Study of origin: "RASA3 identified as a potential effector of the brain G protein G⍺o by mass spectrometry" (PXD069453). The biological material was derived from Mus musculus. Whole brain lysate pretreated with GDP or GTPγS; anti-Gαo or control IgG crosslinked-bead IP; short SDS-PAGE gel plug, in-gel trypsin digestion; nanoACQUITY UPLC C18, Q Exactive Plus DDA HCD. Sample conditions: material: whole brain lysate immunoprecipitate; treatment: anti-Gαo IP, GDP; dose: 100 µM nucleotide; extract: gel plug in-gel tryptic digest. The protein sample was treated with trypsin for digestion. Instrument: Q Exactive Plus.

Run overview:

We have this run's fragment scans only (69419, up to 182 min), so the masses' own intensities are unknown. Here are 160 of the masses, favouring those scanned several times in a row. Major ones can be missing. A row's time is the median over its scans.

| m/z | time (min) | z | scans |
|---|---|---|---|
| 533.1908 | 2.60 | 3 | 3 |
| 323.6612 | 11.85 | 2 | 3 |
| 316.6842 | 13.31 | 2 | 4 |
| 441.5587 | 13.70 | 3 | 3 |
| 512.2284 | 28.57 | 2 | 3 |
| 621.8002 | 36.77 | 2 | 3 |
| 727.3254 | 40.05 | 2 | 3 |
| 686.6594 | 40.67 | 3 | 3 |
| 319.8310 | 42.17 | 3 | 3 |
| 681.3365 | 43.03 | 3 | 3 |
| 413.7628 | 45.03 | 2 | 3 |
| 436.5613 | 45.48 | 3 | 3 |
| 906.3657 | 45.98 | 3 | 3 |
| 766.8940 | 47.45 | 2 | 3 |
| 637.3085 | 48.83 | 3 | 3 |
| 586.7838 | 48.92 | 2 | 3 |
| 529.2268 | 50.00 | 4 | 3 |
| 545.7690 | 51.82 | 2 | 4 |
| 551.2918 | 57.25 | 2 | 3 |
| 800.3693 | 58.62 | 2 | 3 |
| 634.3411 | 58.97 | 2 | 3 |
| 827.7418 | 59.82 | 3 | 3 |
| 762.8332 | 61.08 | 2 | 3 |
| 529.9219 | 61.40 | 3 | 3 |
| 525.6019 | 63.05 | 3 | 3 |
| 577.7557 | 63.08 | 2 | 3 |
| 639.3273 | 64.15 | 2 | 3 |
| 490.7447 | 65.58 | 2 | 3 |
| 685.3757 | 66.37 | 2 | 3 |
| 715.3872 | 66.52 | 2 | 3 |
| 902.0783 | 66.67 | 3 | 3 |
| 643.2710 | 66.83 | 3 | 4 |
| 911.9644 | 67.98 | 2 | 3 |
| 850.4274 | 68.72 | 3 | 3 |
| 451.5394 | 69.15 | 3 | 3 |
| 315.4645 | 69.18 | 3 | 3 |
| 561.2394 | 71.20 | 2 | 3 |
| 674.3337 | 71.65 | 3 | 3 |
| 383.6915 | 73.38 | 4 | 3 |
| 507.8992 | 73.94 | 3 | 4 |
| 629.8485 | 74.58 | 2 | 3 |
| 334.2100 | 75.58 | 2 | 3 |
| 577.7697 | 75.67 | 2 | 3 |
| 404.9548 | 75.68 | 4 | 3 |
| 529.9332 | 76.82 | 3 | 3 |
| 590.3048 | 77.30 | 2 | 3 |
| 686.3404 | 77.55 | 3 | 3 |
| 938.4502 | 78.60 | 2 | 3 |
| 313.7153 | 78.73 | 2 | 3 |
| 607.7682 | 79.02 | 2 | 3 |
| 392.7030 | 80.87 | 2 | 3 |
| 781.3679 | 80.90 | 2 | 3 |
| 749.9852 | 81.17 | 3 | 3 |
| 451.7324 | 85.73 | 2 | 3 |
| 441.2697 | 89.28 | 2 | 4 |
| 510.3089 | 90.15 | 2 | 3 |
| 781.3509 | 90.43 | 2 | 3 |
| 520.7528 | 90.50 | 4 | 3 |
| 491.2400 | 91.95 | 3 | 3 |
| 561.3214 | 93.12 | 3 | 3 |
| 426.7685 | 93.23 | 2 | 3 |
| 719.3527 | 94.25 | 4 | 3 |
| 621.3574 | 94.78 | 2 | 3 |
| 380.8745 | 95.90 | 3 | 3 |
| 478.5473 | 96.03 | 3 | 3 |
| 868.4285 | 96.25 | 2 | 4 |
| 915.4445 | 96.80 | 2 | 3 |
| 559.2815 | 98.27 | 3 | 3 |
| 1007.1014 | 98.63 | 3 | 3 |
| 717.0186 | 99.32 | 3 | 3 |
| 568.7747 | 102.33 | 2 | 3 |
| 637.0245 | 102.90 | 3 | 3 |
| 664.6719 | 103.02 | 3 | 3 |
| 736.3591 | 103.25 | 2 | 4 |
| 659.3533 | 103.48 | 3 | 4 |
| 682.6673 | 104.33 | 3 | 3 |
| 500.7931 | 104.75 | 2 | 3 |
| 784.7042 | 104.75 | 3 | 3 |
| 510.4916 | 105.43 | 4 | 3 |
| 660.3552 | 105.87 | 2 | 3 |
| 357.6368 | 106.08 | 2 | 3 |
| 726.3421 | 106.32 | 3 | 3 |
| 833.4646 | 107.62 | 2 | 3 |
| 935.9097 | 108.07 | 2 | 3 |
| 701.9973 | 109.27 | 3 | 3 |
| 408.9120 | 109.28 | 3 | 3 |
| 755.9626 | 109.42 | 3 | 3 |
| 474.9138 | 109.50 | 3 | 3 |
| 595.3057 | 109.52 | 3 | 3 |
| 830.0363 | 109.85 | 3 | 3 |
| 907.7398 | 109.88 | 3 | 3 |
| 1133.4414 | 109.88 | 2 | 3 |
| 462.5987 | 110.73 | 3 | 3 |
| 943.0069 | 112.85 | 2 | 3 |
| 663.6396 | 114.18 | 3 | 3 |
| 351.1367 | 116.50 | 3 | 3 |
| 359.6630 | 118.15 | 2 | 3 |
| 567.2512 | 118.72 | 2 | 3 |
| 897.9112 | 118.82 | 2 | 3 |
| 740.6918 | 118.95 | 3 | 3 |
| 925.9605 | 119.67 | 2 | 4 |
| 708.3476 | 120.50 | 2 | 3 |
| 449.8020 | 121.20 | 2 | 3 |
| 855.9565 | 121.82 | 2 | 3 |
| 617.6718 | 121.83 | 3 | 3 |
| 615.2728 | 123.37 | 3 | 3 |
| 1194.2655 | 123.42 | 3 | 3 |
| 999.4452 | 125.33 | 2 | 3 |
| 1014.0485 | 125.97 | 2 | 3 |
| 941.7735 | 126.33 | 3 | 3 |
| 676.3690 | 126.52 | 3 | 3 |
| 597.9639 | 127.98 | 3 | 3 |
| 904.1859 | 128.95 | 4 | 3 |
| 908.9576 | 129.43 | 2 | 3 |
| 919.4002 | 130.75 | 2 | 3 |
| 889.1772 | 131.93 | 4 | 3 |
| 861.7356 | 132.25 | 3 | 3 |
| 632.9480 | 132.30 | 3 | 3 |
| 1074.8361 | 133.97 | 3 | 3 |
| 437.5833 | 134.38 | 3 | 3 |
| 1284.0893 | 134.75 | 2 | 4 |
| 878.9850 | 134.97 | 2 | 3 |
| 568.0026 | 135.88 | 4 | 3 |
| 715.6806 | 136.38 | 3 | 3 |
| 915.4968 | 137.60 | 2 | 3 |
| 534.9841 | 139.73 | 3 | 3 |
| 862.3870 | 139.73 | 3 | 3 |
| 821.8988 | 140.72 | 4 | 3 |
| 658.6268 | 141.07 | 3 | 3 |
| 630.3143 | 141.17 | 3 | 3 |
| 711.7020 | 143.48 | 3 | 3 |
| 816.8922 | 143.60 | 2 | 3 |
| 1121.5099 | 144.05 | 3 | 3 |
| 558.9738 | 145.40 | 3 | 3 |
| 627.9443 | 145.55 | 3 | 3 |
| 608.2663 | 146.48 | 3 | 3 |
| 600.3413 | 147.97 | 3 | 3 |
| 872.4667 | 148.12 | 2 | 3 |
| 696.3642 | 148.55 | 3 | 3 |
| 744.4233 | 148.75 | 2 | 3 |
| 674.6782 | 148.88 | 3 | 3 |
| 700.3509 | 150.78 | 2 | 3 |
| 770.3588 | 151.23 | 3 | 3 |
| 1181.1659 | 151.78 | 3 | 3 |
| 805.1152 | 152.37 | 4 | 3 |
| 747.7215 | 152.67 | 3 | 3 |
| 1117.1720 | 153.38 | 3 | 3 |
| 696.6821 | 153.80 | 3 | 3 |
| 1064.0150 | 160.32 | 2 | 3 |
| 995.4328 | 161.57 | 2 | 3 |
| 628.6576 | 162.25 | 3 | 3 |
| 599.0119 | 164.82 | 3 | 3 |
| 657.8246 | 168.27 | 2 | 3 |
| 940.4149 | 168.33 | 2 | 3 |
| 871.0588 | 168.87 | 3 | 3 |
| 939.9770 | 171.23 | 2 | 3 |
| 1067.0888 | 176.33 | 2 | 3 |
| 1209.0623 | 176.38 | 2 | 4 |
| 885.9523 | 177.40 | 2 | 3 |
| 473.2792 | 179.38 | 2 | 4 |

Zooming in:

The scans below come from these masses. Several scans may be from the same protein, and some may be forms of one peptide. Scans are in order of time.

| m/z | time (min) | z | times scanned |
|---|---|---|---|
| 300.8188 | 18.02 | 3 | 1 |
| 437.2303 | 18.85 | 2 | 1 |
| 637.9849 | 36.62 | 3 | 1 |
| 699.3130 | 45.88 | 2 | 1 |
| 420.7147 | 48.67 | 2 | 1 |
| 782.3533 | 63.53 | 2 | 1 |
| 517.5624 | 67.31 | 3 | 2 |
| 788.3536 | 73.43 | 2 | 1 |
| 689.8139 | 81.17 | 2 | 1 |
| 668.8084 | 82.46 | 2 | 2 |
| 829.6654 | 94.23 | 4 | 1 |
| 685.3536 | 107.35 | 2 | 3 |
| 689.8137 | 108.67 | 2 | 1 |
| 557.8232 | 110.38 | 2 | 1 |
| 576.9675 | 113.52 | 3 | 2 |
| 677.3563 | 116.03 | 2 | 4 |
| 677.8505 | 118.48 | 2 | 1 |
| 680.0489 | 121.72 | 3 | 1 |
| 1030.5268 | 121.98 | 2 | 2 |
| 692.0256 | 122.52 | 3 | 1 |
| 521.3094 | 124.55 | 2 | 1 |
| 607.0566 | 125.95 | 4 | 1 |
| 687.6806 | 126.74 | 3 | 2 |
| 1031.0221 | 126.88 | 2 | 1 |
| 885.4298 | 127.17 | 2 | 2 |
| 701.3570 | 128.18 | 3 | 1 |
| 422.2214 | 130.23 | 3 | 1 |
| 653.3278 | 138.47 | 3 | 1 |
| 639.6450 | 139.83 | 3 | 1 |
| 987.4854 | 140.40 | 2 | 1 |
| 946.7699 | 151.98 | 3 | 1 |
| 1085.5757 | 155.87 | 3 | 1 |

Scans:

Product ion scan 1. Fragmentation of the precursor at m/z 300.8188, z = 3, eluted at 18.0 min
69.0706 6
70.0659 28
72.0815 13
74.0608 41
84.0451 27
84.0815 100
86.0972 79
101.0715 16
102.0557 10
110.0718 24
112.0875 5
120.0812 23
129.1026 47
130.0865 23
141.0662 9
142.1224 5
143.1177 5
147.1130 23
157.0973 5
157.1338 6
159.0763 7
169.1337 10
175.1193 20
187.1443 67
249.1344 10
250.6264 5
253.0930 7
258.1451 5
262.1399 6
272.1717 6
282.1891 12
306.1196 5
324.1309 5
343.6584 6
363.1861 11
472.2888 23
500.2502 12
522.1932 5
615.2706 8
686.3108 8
Peptide call: TIADHSEK
Est. probability: 0.99
Protein: Rho GTPase-activating protein 23 (Arhgap23, Q69ZH9)
Assignments: Imm-K-17 84.08, Imm-L/I 86.10, a2 187.14, y1-18 129.10, y1^2 74.06, Imm-E-18 84.05, Imm-H 110.07, y1-17 130.09, y1 147.11, y4 500.25, y3 363.19, Imm-E 102.06, y6 686.31, y5 615.27, DH internal 253.09, y6^2 343.66, ADH internal 324.13, y2-18 258.15, y4^2 250.63

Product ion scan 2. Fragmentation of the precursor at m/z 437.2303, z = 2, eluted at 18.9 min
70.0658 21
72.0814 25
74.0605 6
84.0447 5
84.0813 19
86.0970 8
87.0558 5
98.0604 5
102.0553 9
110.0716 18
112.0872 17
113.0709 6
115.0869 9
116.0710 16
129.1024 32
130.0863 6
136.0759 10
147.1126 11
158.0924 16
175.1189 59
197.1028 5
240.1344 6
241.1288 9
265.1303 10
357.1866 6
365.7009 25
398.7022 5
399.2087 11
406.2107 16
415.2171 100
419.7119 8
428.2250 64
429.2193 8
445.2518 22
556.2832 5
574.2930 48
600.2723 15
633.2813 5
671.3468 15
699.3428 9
Peptide call: [+42.0106]-TREGNVR
Est. probability: 0.85
Other contenders: something else (0.15)
Protein: Guanine nucleotide-binding protein G(I)/G(S)/G(T) subunit beta-2 (Gnb2, P62880) (or a close relative)
Assignments: p-18^2 428.23, y1 175.12, y5 574.29, y6^2 365.70, Imm-V 72.08, y4 445.25, Imm-R-17 112.09, a1 116.07, y1-17 158.09, b5 600.27, a6 671.35, Imm-E 102.06, b6 699.34, y6-17^2 357.19, Imm-T 74.06, y5-18 556.28, Imm-E-18 84.04, Imm-N 87.06

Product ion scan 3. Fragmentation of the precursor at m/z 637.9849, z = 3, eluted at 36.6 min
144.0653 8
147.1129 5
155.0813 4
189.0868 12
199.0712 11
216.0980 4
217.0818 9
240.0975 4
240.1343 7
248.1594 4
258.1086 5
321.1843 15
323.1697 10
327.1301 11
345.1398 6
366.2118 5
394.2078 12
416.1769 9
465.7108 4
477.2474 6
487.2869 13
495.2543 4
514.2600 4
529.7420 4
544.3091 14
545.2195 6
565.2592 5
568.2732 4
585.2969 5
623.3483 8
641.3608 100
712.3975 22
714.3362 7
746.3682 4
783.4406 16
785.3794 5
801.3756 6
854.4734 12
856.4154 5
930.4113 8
Peptide call: DTQAEKQEQAAAPGPAATK
Est. probability: 0.99
Protein: Cell cycle exit and neuronal differentiation protein 1 (Cend1, Q9JKC6)
Assignments: y7 641.36, y8 712.40, y9 783.44, y7^2 321.18, y6 544.31, y5 487.29, y10 854.47, PGPAA internal 394.21, a2 189.09, b2-18 199.07, b3-18 327.13, APGP internal 323.17, b2 217.08, b4 416.18, y7-18 623.35, b8 930.41, AAP internal 240.13, b3 345.14, b7 801.38, b5 545.22, y1 147.11, QE internal 258.11, b10^2 565.26, PG internal 155.08, KQEQ internal 514.26, PGPAAT internal 495.25, y2 248.16, QE-18 internal 240.10, b9^2 529.74, b8^2 465.71

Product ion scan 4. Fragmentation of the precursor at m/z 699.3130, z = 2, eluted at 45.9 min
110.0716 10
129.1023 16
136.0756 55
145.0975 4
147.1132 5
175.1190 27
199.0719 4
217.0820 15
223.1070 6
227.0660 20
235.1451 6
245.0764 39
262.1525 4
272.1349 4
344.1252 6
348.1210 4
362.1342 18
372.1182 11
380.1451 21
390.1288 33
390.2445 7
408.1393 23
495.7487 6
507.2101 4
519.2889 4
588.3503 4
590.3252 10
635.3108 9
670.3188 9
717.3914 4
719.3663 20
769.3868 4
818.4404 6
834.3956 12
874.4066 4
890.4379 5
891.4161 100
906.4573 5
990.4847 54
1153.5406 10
Peptide call: no peptide assigned

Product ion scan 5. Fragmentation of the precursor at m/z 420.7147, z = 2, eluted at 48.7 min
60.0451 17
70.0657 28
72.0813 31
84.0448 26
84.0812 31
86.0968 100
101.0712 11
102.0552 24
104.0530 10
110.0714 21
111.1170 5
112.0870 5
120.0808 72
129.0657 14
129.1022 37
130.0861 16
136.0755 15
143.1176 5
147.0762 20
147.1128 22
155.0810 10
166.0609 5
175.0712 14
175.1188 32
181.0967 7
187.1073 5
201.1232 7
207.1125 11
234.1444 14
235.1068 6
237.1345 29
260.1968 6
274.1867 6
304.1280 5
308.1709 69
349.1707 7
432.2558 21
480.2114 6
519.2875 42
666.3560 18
Peptide call: SSFSGISR
Est. probability: 0.99
Protein: Protein FAM131B (Fam131b, Q3TY60)
Assignments: Imm-L/I 86.10, Imm-F 120.08, y5 519.29, y1 175.12, y4 432.26, a2 147.08, y6 666.36, a1 60.05, b2 175.07, SF-28 internal 207.11, IS internal 201.12, SF internal 235.11, Imm-R-17 112.09, b3-18 304.13

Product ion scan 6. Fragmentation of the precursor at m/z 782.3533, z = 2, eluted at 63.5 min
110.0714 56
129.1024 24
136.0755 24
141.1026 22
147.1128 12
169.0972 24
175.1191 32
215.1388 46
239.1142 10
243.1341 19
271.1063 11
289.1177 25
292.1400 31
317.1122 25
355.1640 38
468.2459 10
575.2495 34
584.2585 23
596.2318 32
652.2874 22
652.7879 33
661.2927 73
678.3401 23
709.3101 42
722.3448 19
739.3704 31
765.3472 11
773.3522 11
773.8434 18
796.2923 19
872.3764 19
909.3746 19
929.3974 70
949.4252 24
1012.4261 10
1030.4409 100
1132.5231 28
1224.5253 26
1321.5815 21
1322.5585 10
Peptide call: ELPGHTGYLSC[+71.0371]C[+57.0215]R
Est. probability: 0.75
Other contenders: something else (0.25)
Protein: Guanine nucleotide-binding protein G(I)/G(S)/G(T) subunit beta-2 (Gnb2, P62880) (or a close relative), if the peptide is right
Assignments: y8 1030.44, y11^2 661.29, y7 929.40, Imm-H 110.07, a2 215.14, y5 709.31, y9-18^2 575.25, y11-18^2 M+1 652.79, y1 175.12, y4 596.23, PGH internal 292.14, y10 1224.53, Imm-Y 136.08, y9^2 584.26, y11-18^2 652.29, y11 1321.58, y6 872.38, b2 243.13, p-17^2 773.84, p-18^2 773.35, y8-18 1012.43, HT internal 239.11

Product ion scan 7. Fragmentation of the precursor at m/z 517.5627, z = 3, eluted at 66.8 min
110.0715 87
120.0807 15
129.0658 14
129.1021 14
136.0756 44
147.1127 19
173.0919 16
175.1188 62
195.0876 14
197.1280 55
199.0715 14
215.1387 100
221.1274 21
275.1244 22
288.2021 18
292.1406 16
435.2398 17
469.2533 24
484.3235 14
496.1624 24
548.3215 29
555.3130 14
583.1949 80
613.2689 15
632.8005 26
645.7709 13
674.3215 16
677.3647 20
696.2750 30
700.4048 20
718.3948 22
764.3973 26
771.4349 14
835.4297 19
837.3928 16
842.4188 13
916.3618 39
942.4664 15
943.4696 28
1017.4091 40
Peptide call: unassigned

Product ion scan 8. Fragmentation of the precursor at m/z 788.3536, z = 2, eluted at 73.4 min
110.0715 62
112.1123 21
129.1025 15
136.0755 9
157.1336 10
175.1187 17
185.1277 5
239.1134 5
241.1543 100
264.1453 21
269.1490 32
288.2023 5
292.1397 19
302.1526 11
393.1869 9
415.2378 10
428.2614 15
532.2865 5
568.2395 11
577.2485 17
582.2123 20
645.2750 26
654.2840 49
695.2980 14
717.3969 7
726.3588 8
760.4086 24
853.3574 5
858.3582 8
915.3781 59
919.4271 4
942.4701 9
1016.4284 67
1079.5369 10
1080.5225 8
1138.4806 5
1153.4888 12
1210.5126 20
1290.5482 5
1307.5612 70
Peptide call: [+26.0157]-ELPGHTGYLSC[+57.0215]C[+57.0215]R
Est. probability: 0.85
Other contenders: something else (0.15)
Protein: Guanine nucleotide-binding protein G(I)/G(S)/G(T) subunit beta-2 (Gnb2, P62880) (or a close relative)
Assignments: a2 241.15, y11 1307.56, y8 1016.43, Imm-H 110.07, y7 915.38, y11^2 654.28, b2 269.15, y11-18^2 645.28, y4 582.21, y10 1210.51, PGH internal 292.14, y9^2 577.25, y1 175.12, y5 695.30, y9 1153.49, y9-18^2 568.24, Imm-Y 136.08, PGHT internal 393.19, y6 858.36, HT internal 239.11

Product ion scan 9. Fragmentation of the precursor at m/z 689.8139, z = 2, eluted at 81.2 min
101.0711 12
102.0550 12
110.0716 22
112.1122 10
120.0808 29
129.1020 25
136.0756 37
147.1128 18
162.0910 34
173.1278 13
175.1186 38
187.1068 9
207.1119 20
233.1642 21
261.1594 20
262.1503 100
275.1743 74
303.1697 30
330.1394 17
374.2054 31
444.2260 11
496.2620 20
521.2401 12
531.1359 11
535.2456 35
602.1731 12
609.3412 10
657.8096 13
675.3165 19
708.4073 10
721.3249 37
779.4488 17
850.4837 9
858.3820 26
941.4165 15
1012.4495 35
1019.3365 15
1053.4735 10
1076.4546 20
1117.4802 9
Peptide call: [+26.0157]-IYAM[+15.9949]HWGTDSR
Est. probability: 0.85
Other contenders: something else (0.15)
Protein: Guanine nucleotide-binding protein G(I)/G(S)/G(T) subunit beta-2 (Gnb2, P62880) (or a close relative)
Assignments: y2 262.15, a2 275.17, y1 175.12, y6 721.32, Imm-Y 136.08, y5 535.25, b3 374.21, b2 303.17, y7 858.38, Imm-H 110.07, y9 1076.45, y8-64 941.42, p-64^2 657.81, b4 521.24, a1 112.11, b9-64 1053.47, b9 1117.48

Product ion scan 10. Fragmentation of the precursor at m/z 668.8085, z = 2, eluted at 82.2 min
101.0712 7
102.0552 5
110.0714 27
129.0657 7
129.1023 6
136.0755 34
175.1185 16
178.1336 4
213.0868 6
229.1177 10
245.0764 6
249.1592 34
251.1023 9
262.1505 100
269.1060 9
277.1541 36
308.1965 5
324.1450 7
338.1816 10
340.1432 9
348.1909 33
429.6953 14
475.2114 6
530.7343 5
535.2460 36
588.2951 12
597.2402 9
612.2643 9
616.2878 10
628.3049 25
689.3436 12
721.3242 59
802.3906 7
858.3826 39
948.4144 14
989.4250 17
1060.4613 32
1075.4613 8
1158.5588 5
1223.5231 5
Compared with scan 9, this peptide measures about 42.01 Da lighter. Recurring here: that scan's y1, y2, y5, y6 and y7. Moved by the same mass: that scan's b9 to 1075.46.
Peptide call: IYAMHWGTDSR
Est. probability: 0.99
Protein: Guanine nucleotide-binding protein G(I)/G(S)/G(T) subunit beta-2 (Gnb2, P62880) (or a close relative)
Assignments: y2 262.15, y6 721.32, y7 858.38, b2 277.15, y5 535.25, a2 249.16, Imm-Y 136.08, b3 348.19, y9 1060.46, Imm-H 110.07, y8 989.43, y1 175.12, y7^2 429.70, a5 588.30, b5 616.29, MH internal 269.11, y10^2 612.26, AMH internal 340.14, b9 1075.46, HW internal 324.15, y9^2 530.73, y10 1223.52

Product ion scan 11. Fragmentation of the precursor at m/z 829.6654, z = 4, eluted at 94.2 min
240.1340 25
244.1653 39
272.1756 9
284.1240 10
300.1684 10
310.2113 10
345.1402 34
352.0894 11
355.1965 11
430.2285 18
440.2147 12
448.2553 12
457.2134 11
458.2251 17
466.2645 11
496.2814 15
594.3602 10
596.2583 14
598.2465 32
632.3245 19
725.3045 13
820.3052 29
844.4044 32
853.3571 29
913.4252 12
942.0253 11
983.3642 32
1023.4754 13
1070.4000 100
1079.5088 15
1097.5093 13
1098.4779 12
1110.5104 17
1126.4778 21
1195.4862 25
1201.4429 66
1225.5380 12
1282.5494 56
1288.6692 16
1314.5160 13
Peptide call: ADPVLLNNHSNLKPAPTVPAAPSS[+79.9663]PDATSEPK
Est. probability: 0.85
Other contenders: something else (0.15)
Protein: Cell cycle exit and neuronal differentiation protein 1 (Cend1, Q9JKC6)
Assignments: y2 244.17, y8 844.40, y11^2 598.25, y11 1195.49, PAA internal 240.13, y6 632.32, b12 1288.67, b5 496.28, y11-98 1097.51, y9-98 913.43, PSS[+79.9663] internal 352.09, y9-98^2 457.21, y3-18 355.20, PAPTV internal 466.26, b3 284.12, PVL internal 310.21

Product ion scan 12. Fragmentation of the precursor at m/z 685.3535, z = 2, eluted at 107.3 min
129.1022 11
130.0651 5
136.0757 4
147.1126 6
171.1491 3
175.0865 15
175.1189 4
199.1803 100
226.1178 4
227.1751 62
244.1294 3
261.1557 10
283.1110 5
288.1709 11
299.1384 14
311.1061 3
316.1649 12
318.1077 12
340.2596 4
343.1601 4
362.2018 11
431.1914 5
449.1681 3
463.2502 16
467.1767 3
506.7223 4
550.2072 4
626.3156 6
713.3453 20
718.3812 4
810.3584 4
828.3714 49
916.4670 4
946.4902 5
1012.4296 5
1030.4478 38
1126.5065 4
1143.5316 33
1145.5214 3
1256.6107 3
Peptide call: LIIW[+15.9949]DSYTTNK
Est. probability: 0.90
Protein: Guanine nucleotide-binding protein G(I)/G(S)/G(T) subunit beta-2 (Gnb2, P62880) (or a close relative)
Assignments: a2 199.18, b2 227.18, y7 828.37, y8 1030.45, y9 1143.53, y6 713.35, y4 463.25, IW[+15.9949] internal 316.16, W[+15.9949]D internal 318.11, y3 362.20, y1-18 129.10, IW[+15.9949]-28 internal 288.17, y2 261.16, y5 626.32, y1 147.11, IW[+15.9949]D internal 431.19, y8-18 1012.43, y8-18^2 506.72, y7-18 810.36, Imm-Y 136.08, b3 340.26, y9-17 1126.51, y10 1256.61, DSYT internal 467.18, y2-17 244.13

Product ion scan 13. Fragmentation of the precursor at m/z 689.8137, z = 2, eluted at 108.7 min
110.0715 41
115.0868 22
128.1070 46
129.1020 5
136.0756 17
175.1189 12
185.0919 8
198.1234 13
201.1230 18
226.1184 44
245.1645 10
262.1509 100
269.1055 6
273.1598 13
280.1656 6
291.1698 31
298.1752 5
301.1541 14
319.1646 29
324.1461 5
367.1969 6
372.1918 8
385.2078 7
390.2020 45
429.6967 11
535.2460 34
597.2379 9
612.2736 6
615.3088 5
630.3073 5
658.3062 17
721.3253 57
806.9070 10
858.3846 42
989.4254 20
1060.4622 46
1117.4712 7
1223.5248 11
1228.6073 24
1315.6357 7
Against scan 10, the neutral mass is about 42.01 Da heavier. The peaks in common include that scan's y2, y5, y6, y7, y7^2, y8, y9 and y10. Moved by the same mass: that scan's b2 to 319.16, b3 to 390.20, b5 to 658.31, b9 to 1117.47.
Peptide call: [+42.0106]-IYAMHWGTDSR
Est. probability: 0.85
Other contenders: something else (0.15)
Protein: Guanine nucleotide-binding protein G(I)/G(S)/G(T) subunit beta-2 (Gnb2, P62880) (or a close relative)
Assignments: y2 262.15, y6 721.33, a1 128.11, y9 1060.46, b3 390.20, y7 858.38, Imm-H 110.07, y5 535.25, a2 291.17, b2 319.16, y8 989.43, Imm-Y 136.08, b5 658.31, b2-18 301.15, y1 175.12, y7^2 429.70, y10 1223.52, b3-18 372.19, b9 1117.47, MH internal 269.11, HW internal 324.15, a5 630.31

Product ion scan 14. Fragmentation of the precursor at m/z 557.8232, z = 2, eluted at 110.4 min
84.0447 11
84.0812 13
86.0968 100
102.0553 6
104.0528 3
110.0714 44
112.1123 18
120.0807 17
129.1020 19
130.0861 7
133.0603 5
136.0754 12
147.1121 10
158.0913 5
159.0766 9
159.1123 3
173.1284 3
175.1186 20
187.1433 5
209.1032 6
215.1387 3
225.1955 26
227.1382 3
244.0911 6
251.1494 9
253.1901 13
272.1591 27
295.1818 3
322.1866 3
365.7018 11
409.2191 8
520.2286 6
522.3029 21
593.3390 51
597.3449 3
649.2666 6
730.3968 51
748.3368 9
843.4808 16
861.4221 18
Peptide call: TGLLHALSFR
Est. probability: 0.99
Protein: Rho GTPase-activating protein 23 (Arhgap23, Q69ZH9)
Assignments: Imm-L/I 86.10, b6 593.34, y6 730.40, Imm-H 110.07, b3 272.16, b5 522.30, y1 175.12, Imm-F 120.08, y7 843.48, y6^2 365.70, b2 159.08, LH internal 251.15, y3 409.22, HA internal 209.10, y1-17 158.09, y2 322.19

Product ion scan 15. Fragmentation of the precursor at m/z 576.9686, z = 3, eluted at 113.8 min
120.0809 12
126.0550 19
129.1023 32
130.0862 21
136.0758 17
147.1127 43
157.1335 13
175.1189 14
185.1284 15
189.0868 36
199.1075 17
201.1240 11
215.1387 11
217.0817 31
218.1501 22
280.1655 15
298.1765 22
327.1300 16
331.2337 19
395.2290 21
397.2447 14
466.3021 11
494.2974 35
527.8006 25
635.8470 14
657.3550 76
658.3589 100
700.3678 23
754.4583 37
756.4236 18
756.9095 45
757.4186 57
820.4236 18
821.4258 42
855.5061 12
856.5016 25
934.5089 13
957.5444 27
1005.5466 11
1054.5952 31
Peptide call: SELEQLRQEAEQLR
Est. probability: 0.90
Protein: Guanine nucleotide-binding protein G(I)/G(S)/G(T) subunit beta-2 (Gnb2, P62880) (or a close relative)
Assignments: y12^2 756.91, y13^2 821.43, a2 189.09, b2 217.08, y11^2 700.37, y1 175.12, y10^2 635.85

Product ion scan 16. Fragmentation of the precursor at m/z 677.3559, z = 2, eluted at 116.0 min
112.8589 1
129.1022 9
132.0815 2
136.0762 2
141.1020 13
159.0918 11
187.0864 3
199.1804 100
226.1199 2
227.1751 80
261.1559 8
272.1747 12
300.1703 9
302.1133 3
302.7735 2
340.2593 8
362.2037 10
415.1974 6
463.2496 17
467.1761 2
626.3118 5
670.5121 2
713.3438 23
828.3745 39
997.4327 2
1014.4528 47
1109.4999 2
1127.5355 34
Against scan 12, this peptide measures about 16.00 Da lighter. Recurring here: that scan's b2, b3, y2, y3, y4, y5, y6 and y7. Moved by the same mass: that scan's y8 to 1014.45, y9 to 1127.54.
Peptide call: LIIWDSYTTNK
Est. probability: 0.99
Protein: Guanine nucleotide-binding protein G(I)/G(S)/G(T) subunit beta-2 (Gnb2, P62880) (or a close relative)
Assignments: a2 199.18, b2 227.18, y8 1014.45, y7 828.37, y9 1127.54, y6 713.34, y4 463.25, IW-28 internal 272.17, Imm-W 159.09, y3 362.20, IW internal 300.17, y1-18 129.10, b3 340.26, y2 261.16, IWD internal 415.20, y5 626.31, WD internal 302.11, DSYT internal 467.18, y8-17 997.43, Imm-Y 136.08

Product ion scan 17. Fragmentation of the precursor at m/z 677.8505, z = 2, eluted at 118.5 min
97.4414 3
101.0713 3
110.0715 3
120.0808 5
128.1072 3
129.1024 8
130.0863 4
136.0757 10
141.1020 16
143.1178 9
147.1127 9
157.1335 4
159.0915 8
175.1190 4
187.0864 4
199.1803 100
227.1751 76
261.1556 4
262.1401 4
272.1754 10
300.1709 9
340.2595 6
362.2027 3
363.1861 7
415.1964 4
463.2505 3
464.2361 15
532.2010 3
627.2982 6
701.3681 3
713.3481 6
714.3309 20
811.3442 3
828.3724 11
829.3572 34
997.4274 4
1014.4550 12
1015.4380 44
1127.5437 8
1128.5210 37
Relative to scan 16, this peptide measures about 0.99 Da heavier. Shared peaks include scan 16's b2 and b3. Moved by the same mass: scan 16's y2 to 262.14, y3 to 363.19, y4 to 464.24, y5 to 627.30, y6 to 714.33.
Peptide call: LIIWDSYTTN[+0.9840]K
Est. probability: 0.95
Protein: Guanine nucleotide-binding protein G(I)/G(S)/G(T) subunit beta-2 (Gnb2, P62880) (or a close relative)
Assignments: a2 199.18, b2 227.18, y8 1015.44, y9 1128.52, y7 829.36, y6 714.33, y4 464.24, Imm-Y 136.08, IW-28 internal 272.18, y1 147.11, IW internal 300.17, Imm-W 159.09, y1-18 129.10, y3 363.19, y5 627.30, b3 340.26, y2 262.14, y8-18 997.43, IWD internal 415.20, y1-17 130.09, y7-18 811.34

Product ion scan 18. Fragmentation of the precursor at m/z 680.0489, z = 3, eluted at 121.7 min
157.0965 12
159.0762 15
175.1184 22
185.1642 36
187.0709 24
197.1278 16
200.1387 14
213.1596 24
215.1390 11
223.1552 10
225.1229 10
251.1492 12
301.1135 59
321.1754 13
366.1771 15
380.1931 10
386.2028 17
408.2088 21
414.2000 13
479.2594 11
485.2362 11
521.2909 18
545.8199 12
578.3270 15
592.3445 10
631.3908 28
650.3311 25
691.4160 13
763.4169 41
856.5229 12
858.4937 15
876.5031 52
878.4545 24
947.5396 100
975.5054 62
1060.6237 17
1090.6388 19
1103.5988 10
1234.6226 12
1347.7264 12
Peptide call: IVVEHIIMKPSC[+57.0215]PLFVR
Est. probability: 0.99
Protein: Transmembrane protein 33 (Tmem33, Q9CR67)
Assignments: y8 975.51, a2 185.16, y5 631.39, y7 878.45, b2 213.16, y1 175.12, VEH internal 366.18, b5 578.33, b6 691.42, y11 1347.73, VEHI internal 479.26, EHI internal 380.19, y9 1103.60

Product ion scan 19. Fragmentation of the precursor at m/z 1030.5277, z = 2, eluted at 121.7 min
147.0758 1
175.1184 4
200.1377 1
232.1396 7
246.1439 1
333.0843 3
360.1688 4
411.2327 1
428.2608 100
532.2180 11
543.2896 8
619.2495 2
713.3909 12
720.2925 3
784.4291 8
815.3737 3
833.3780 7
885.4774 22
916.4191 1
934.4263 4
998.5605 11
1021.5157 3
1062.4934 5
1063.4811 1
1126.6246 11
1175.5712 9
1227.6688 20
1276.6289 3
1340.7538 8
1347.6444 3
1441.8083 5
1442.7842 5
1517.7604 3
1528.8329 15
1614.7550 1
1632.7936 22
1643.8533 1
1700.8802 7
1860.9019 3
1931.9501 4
Peptide call: KAC[+57.0215]GDSTLTQITAGLDPVGR
Est. probability: 0.99
Protein: Guanine nucleotide-binding protein G(I)/G(S)/G(T) subunit beta-2 (Gnb2, P62880)
Assignments: y4 428.26, b16 1632.79, y9 885.48, y12 1227.67, y15 1528.83, y7 713.39, b5 532.22, y11 1126.62, y10 998.56, b11 1175.57, y8 784.43, y13 1340.75, y5 543.29, b8 833.38, y17 1700.88, y2 232.14, y14 1441.81, b10 1062.49, y19 1931.95, b3 360.17, y1 175.12, b9 934.43, b7 720.29, b13 1347.64, b15 1517.76, C[+57.0215]GD internal 333.08, y18 1860.90, b12 1276.63, b8-18 815.37, p-18^2 1021.52, b6 619.25, b2 200.14, y4-17 411.23, y16 1643.85, b9-18 916.42

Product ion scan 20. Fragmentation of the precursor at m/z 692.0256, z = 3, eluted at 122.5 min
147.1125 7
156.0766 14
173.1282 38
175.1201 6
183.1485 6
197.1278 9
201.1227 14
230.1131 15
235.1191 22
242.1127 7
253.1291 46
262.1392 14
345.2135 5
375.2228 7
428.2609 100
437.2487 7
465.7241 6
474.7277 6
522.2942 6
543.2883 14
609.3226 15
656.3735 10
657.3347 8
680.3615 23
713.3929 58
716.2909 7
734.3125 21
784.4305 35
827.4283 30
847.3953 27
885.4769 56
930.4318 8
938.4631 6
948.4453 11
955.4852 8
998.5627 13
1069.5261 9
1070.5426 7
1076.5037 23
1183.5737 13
Relative to scan 19, this peptide measures about 14.01 Da heavier. Shared peaks include scan 19's y1, y4, y5, y7, y8, y9 and y10. Moved by the same mass: that scan's b7 to 734.31, b8 to 847.40, b9 to 948.45, b10 to 1076.50.
Peptide call: K[+14.0157]AC[+57.0215]GDSTLTQITAGLDPVGR
Est. probability: 0.70
Other contenders: KAC[+57.0215]GD[+14.0157]STLTQITAGLDPVGR (0.15); something else (0.15)
Localization is not certain.
Protein: Guanine nucleotide-binding protein G(I)/G(S)/G(T) subunit beta-2 (Gnb2, P62880)
Assignments for the leading candidate: y4 428.26, y7 713.39, y9 885.48, y8 784.43, b8 847.40, b10 1076.50, b7 734.31, TQ internal 230.11, y5 543.29, y10 998.56, b9 948.45, y6 656.37, b2-17 197.13, b9-18 930.43, b9-18^2 465.72, b9^2 474.73, y1 175.12

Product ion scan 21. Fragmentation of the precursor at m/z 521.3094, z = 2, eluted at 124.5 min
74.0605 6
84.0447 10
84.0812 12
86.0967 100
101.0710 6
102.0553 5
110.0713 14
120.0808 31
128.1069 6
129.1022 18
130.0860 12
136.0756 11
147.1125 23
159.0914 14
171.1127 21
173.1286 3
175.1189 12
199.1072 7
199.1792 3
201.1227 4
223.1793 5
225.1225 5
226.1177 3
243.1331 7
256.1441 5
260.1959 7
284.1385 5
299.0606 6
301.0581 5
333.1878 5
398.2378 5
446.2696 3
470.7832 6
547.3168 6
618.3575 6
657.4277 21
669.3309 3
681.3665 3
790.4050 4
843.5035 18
Peptide call: TPWGINIIK
Est. probability: 0.99
Protein: Rho GTPase-activating protein 23 (Arhgap23, Q69ZH9)
Assignments: Imm-L/I 86.10, y1 147.11, y6 657.43, a2 171.11, y1-18 129.10, y7 843.50, Imm-W 159.09, Imm-K-17 84.08, y1-17 130.09, y2 260.20, b2 199.11, y8^2 470.78, a1 74.06, PW internal 284.14, GINI internal 398.24, PW-28 internal 256.14, PWGINI internal 681.37, b6 669.33

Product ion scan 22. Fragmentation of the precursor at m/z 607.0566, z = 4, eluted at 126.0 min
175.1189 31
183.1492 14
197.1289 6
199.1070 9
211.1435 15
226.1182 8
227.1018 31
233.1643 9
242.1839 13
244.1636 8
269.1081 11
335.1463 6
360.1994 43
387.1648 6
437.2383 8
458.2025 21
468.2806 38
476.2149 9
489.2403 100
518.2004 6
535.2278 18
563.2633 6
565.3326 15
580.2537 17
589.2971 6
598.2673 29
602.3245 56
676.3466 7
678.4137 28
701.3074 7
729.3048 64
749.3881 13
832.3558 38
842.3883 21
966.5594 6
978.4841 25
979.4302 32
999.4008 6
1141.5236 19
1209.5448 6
Peptide call: KLPEPLFTDDKYNDFIEANR
Est. probability: 0.99
Protein: Rho GTPase-activating protein 23 (Arhgap23, Q69ZH9)
Assignments: y4 489.24, y5 602.32, y3 360.20, b4 468.28, PE internal 227.10, y1 175.12, b6 678.41, y9 1141.52, b5 565.33, LP internal 211.14, LP-28 internal 183.15, y6 749.39, b2 242.18, PE-28 internal 199.11, LPEP internal 437.24

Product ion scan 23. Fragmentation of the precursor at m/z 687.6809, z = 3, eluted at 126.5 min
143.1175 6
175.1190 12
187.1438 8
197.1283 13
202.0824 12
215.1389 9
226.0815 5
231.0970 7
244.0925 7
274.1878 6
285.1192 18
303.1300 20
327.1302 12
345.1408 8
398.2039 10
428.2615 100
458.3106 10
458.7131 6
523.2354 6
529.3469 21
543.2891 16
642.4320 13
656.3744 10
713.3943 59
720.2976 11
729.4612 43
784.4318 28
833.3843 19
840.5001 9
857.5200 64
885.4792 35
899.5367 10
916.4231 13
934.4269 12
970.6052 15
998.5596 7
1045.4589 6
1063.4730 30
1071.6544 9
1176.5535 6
Relative to scan 19, this peptide measures about 0.98 Da heavier. Shared peaks include scan 19's b9, y1, y4, y5, y7, y8, y9 and y10. Shifted by that mass: scan 19's b10 to 1063.47, b11 to 1176.55.
Peptide call: KAC[+57.0215]GDSTLTQ[+0.9840]ITAGLDPVGR
Est. probability: 0.99
Protein: Guanine nucleotide-binding protein G(I)/G(S)/G(T) subunit beta-2 (Gnb2, P62880)
Assignments: y4 428.26, y7 713.39, y9 885.48, b10 1063.47, y8 784.43, b8 833.38, y5 543.29, b9-18 916.42, PV internal 197.13, b9 934.43, y1 175.12, b7 720.30, y6 656.37, TL internal 215.14, TL-28 internal 187.14, TQ[+0.9840] internal 231.10, y10 998.56, b10-18 1045.46, b9-18^2 458.71, b10-18^2 523.24, b11 1176.55

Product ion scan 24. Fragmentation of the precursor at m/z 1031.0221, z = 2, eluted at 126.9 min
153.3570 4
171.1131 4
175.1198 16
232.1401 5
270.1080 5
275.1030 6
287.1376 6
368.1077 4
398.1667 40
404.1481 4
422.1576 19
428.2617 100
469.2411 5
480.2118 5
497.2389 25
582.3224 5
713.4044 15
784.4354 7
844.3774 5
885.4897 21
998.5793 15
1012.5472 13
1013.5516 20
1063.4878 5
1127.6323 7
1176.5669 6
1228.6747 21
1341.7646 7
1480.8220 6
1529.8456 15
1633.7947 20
The same neutral mass as scan 23, in a different charge state and at about the same time. The peaks in common include that scan's b10, b11, y1, y4, y7, y8, y9 and y10.
Peptide call: KAC[+57.0215]GDSTLTQ[+0.9840]ITAGLDPVGR
Est. probability: 0.90
Protein: Guanine nucleotide-binding protein G(I)/G(S)/G(T) subunit beta-2 (Gnb2, P62880)
Assignments: y4 428.26, y12 1228.67, y9 885.49, b16 1633.79, y1 175.12, y15 1529.85, y10 998.58, y7 713.40, y11 1127.63, y8 784.44, y13 1341.76, b11 1176.57, b10 1063.49, y2 232.14, GL internal 171.11

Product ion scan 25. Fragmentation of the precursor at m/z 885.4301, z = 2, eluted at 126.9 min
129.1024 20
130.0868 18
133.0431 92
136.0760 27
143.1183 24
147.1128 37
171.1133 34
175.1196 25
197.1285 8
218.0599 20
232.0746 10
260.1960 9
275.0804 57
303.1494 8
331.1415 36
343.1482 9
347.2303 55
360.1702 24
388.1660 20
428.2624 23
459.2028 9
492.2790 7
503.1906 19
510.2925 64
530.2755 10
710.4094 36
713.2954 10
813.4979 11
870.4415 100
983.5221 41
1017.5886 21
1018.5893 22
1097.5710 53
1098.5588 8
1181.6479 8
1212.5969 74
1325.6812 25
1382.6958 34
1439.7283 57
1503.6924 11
Peptide call: VAC[+57.0215]GGLDNIC[+57.0215]SIYSLK
Est. probability: 0.99
Protein: Guanine nucleotide-binding protein G(I)/G(S)/G(T) subunit beta-2 (Gnb2, P62880)
Assignments: y7 870.44, Imm-C(cam) 133.04, y10 1212.60, y4 510.29, C[+57.0215]GG internal 275.08, y13 1439.73, y3 347.23, y9 1097.57, y8 983.52, y1 147.11, b3 331.14, y6 710.41, y12 1382.70, b2 171.11, Imm-Y 136.08, y11 1325.68, a2 143.12, a4 360.17, y1-18 129.10, C[+57.0215]G internal 218.06, b4 388.17, DNIC[+57.0215] internal 503.19, y1-17 130.09, AC[+57.0215] internal 232.07, y2 260.20, a3 303.15, y4-18 492.28

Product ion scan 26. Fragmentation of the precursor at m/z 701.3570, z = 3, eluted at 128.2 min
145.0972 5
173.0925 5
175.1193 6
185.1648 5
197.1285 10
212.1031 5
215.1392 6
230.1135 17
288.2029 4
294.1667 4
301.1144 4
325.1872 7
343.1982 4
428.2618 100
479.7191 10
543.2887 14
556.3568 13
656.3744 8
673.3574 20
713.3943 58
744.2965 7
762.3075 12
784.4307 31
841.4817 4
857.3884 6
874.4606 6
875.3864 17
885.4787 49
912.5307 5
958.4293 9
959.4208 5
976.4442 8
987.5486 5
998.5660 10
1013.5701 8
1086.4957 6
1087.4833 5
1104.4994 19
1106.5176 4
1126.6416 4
Relative to scan 19, this peptide measures about 42.01 Da heavier. The peaks in common include scan 19's y1, y4, y5, y7, y8, y9 and y10. Shifted by that mass: that scan's b7 to 762.31, b8 to 875.39, b9 to 976.44, b10 to 1104.50.
Peptide call: [+42.0106]-KAC[+57.0215]GDSTLTQITAGLDPVGR
Est. probability: 0.70
Other contenders: something else (0.30)
Protein: Guanine nucleotide-binding protein G(I)/G(S)/G(T) subunit beta-2 (Gnb2, P62880), if the peptide is right
Assignments: y4 428.26, y7 713.39, y9 885.48, y8 784.43, b10 1104.50, b8 875.39, TQ internal 230.11, y5 543.29, b7 762.31, y10 998.57, b9-18^2 479.72, PV internal 197.13, b9-18 958.43, b9 976.44, y6 656.37, b7-18 744.30, LTQ-18 internal 325.19, b10-18 1086.50, y1 175.12, b8-18 857.39, TL internal 215.14, TQ-18 internal 212.10, b10-17 1087.48, b9-17 959.42, TA internal 173.09, TA-28 internal 145.10, LTQ internal 343.20

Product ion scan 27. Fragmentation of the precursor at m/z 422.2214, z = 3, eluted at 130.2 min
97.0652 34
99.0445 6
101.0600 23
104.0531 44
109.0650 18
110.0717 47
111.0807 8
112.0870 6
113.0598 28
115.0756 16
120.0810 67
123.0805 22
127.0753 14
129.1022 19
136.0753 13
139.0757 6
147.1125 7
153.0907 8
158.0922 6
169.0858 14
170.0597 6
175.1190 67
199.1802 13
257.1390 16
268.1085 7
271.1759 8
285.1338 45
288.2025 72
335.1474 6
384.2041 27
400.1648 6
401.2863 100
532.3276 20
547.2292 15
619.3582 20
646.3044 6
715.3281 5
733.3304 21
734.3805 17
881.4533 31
Peptide call: VFHFDSMLLR
Est. probability: 0.99
Protein: Dystrophia myotonica WD repeat-containing protein (Dmwd, Q08274)
Assignments: y3 401.29, y2 288.20, Imm-F 120.08, y1 175.12, Imm-H 110.07, FH internal 285.13, Imm-M 104.05, y7 881.45, b3 384.20, b6 733.33, y5 619.36, y4 532.33, y6 734.38, FH-28 internal 257.14, FHFD internal 547.23, y2-17 271.18, Imm-R-17 112.09, y1-17 158.09, b5 646.30

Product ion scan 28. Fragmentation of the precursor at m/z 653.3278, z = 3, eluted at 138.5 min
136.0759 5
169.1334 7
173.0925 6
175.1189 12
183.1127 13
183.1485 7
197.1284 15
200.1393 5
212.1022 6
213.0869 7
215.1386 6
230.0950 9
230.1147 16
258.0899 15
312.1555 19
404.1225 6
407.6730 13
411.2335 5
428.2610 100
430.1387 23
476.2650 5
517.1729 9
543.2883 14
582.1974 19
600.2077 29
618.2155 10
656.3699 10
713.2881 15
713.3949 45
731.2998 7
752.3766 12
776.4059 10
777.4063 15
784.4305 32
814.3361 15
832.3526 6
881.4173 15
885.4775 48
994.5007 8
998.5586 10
Against scan 19, the neutral mass is about 102.08 Da lighter. Shared peaks include scan 19's y1, y4, y5, y7, y8, y9 and y10. Moved by the same mass: scan 19's b3 to 258.09 (b2 here), b5 to 430.14 (b4 here), b6 to 517.17 (b5 here), b7 to 618.22 (b6 here), b8 to 731.30 (b7 here).
Peptide call: [+26.0157]-AC[+57.0215]GDSTLTQITAGLDPVGR
Est. probability: 0.90
Protein: Guanine nucleotide-binding protein G(I)/G(S)/G(T) subunit beta-2 (Gnb2, P62880)
Assignments: y4 428.26, y9 885.48, y7 713.39, y8 784.43, b6-18 600.21, b4 430.14, DPV internal 312.16, TQ internal 230.11, b7-18 713.29, b8-18 814.34, PV internal 197.13, b2 258.09, y5 543.29, y1 175.12, y10 998.56, b6 618.22, y6 656.37, a2 230.10, b5 517.17, DP internal 213.09, b7 731.30, PV-28 internal 169.13, TQ-18 internal 212.10, b8 832.35, TL internal 215.14, TA internal 173.09, y4-17 411.23

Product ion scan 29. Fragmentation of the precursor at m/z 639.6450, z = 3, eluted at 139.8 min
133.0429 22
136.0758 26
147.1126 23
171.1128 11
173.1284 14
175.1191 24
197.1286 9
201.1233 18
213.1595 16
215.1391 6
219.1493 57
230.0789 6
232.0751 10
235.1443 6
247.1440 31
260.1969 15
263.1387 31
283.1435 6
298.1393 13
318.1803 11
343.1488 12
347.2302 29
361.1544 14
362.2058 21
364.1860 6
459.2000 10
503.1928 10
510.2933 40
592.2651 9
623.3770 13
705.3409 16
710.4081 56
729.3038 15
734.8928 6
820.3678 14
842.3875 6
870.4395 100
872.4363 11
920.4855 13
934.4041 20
Against scan 25, the neutral mass is about 147.07 Da heavier. Shared peaks include scan 25's y1, y2, y3, y4, y6 and y7. Shifted by that mass: that scan's b2 to 318.18 (b3 here).
Peptide call: FVAC[+57.0215]GGLDNIC[+57.0215]SIYSLK
Est. probability: 0.99
Protein: Guanine nucleotide-binding protein G(I)/G(S)/G(T) subunit beta-2 (Gnb2, P62880)
Assignments: y7 870.44, a2 219.15, y6 710.41, y4 510.29, b2 247.14, y3 347.23, Imm-Y 136.08, y1 147.11, Imm-C(cam) 133.04, b9 934.40, SI internal 201.12, b7 705.34, y2 260.20, IC[+57.0215]S internal 361.15, SI-28 internal 173.13, b8 820.37, y5 623.38, b3 318.18, VA internal 171.11, DNIC[+57.0215] internal 503.19, AC[+57.0215] internal 232.08, SIY internal 364.19, DN internal 230.08

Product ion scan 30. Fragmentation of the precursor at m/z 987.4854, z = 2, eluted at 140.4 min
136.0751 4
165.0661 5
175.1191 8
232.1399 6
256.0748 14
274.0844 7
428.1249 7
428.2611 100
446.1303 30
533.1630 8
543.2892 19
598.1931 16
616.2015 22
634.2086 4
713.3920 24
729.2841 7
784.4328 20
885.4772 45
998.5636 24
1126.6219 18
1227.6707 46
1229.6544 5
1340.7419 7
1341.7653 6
Against scan 28, the neutral mass is about 15.99 Da heavier. The peaks in common include scan 28's y1, y4, y5, y7, y8, y9 and y10. Moved by the same mass: that scan's b2 to 274.08, b4 to 446.13, b5 to 533.16, b6 to 634.21.
Peptide call: [+42.0106]-AC[+57.0215]GDSTLTQITAGLDPVGR
Est. probability: 0.85
Other contenders: something else (0.15)
Protein: Guanine nucleotide-binding protein G(I)/G(S)/G(T) subunit beta-2 (Gnb2, P62880)
Assignments: y4 428.26, y12 1227.67, y9 885.48, b4 446.13, y7 713.39, y10 998.56, b6-18 616.20, y8 784.43, y5 543.29, y11 1126.62, b2-18 256.07, b5 533.16, y1 175.12, b7-18 729.28, y13 1340.74, b4-18 428.12, b2 274.08, y2 232.14, b6 634.21

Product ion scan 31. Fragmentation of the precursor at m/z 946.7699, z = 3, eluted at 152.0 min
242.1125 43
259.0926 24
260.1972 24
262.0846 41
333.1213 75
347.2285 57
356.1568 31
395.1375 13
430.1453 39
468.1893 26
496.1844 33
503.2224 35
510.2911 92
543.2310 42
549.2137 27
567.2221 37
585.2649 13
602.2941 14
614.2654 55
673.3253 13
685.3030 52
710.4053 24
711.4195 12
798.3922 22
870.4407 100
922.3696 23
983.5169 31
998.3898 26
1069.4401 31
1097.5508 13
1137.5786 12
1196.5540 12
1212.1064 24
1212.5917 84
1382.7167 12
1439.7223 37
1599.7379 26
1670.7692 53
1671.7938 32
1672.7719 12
Compared with scan 29, the neutral mass is about 921.37 Da heavier. Shared peaks include scan 29's y2, y3, y4, y6 and y7.
Peptide call: TC[+57.0215]AYAPSGNFVAC[+57.0215]GGLDNIC[+57.0215]SIYSLK
Est. probability: 0.99
Protein: Guanine nucleotide-binding protein G(I)/G(S)/G(T) subunit beta-2 (Gnb2, P62880)
Assignments: y7 870.44, y4 510.29, y10 1212.59, b3 333.12, y3 347.23, y15 1670.77, PSG internal 242.11, b2 262.08, b5 567.22, y13 1439.72, PSGNF internal 503.22, b4 496.18, PSGN internal 356.16, y8 983.52, b10 1069.44, b5-18 549.21, a4 468.19, y14 1599.74, y2 260.20, y6 710.41, b9 922.37, PSGNFV internal 602.29, y9 1097.55, C[+57.0215]AY internal 395.14

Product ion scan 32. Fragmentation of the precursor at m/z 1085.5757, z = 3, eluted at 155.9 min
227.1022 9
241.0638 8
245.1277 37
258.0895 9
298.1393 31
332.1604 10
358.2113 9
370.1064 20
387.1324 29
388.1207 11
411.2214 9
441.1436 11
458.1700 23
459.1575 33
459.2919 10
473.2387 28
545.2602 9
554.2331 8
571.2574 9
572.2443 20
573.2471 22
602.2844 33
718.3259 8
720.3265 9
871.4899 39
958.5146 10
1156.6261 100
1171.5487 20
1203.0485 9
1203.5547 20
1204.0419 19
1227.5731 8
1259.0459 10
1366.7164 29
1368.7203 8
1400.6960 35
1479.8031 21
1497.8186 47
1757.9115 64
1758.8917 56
Peptide call: KVAPLATTEDSLASIPFIDEPTSPSIDLQAK
Est. probability: 0.60
Other contenders: something else (0.40)
Protein: Rho GTPase-activating protein 23 (Arhgap23, Q69ZH9), if the peptide is right
Assignments: y11 1156.63, y16 1757.91, b15 1497.82, y8 871.49, y13 1400.70, PFIDE internal 602.28, b14-18 1366.72, PFID internal 473.24, b15-18 1479.80, y4 459.29, y9 958.51, IPF internal 358.21

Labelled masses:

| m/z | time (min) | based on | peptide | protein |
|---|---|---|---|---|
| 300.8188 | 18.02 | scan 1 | TIADHSEK | Arhgap23 |
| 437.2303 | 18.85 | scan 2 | [+42.0106]-TREGNVR | Gnb2 (or a close relative) |
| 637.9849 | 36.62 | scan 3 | DTQAEKQEQAAAPGPAATK | Cend1 |
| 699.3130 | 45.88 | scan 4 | not assigned | - |
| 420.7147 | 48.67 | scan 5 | SSFSGISR | Fam131b |
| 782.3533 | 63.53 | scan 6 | ELPGHTGYLSC[+71.0371]C[+57.0215]R (uncertain) | Gnb2 (or a close relative), if the peptide is right |
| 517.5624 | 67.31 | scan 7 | not assigned | - |
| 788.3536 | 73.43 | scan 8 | [+26.0157]-ELPGHTGYLSC[+57.0215]C[+57.0215]R | Gnb2 (or a close relative) |
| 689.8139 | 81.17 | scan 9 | [+26.0157]-IYAM[+15.9949]HWGTDSR | Gnb2 (or a close relative) |
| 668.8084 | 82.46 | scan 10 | IYAMHWGTDSR | Gnb2 (or a close relative) |
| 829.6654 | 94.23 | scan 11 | ADPVLLNNHSNLKPAPTVPAAPSS[+79.9663]PDATSEPK | Cend1 |
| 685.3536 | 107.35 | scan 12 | LIIW[+15.9949]DSYTTNK | Gnb2 (or a close relative) |
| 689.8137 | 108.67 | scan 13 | [+42.0106]-IYAMHWGTDSR | Gnb2 (or a close relative) |
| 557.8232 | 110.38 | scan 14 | TGLLHALSFR | Arhgap23 |
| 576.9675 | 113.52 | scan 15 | SELEQLRQEAEQLR | Gnb2 (or a close relative) |
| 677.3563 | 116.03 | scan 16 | LIIWDSYTTNK | Gnb2 (or a close relative) |
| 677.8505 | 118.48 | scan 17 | LIIWDSYTTN[+0.9840]K | Gnb2 (or a close relative) |
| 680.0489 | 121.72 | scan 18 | IVVEHIIMKPSC[+57.0215]PLFVR | Tmem33 |
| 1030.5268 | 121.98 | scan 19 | KAC[+57.0215]GDSTLTQITAGLDPVGR | Gnb2 |
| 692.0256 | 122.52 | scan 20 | K[+14.0157]AC[+57.0215]GDSTLTQITAGLDPVGR (site uncertain) | Gnb2 |
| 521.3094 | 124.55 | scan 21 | TPWGINIIK | Arhgap23 |
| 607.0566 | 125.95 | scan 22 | KLPEPLFTDDKYNDFIEANR | Arhgap23 |
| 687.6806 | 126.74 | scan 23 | KAC[+57.0215]GDSTLTQ[+0.9840]ITAGLDPVGR | Gnb2 |
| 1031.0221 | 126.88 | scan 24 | KAC[+57.0215]GDSTLTQ[+0.9840]ITAGLDPVGR | Gnb2 |
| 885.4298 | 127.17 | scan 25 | VAC[+57.0215]GGLDNIC[+57.0215]SIYSLK | Gnb2 |
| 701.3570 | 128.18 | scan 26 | [+42.0106]-KAC[+57.0215]GDSTLTQITAGLDPVGR (uncertain) | Gnb2, if the peptide is right |
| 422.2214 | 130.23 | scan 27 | VFHFDSMLLR | Dmwd |
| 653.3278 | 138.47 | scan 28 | [+26.0157]-AC[+57.0215]GDSTLTQITAGLDPVGR | Gnb2 |
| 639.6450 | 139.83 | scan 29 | FVAC[+57.0215]GGLDNIC[+57.0215]SIYSLK | Gnb2 |
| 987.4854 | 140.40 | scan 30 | [+42.0106]-AC[+57.0215]GDSTLTQITAGLDPVGR | Gnb2 |
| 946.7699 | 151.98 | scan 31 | TC[+57.0215]AYAPSGNFVAC[+57.0215]GGLDNIC[+57.0215]SIYSLK | Gnb2 |
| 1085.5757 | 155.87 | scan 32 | KVAPLATTEDSLASIPFIDEPTSPSIDLQAK (uncertain) | Arhgap23, if the peptide is right |

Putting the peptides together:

- Scans 1, 14, 21 and 22: 4 peptides of Rho GTPase-activating protein 23 (Arhgap23, Q69ZH9). These scans cover residues 428-437, 881-889, 983-1002 and 1037-1044 of its 1483 residues. Scan 32 may belong here too.
- Scans 2, 8, 9, 10, 12, 13, 15, 16, 17, 19, 20, 23, 24, 25, 28, 29, 30 and 31: 10 peptides of Guanine nucleotide-binding protein G(I)/G(S)/G(T) subunit beta-2 (Gnb2, P62880). These scans cover residues 2-15, 23-42, 58-68, 79-89, 102-134 and 138-150 of its 340 residues. 5 of the peptides could also come from a close relative. Scans 6 and 26 may belong here too.
- Scans 3 and 11: 2 peptides of Cell cycle exit and neuronal differentiation protein 1 (Cend1, Q9JKC6). These scans cover residues 43-61 and 67-98 of its 149 residues.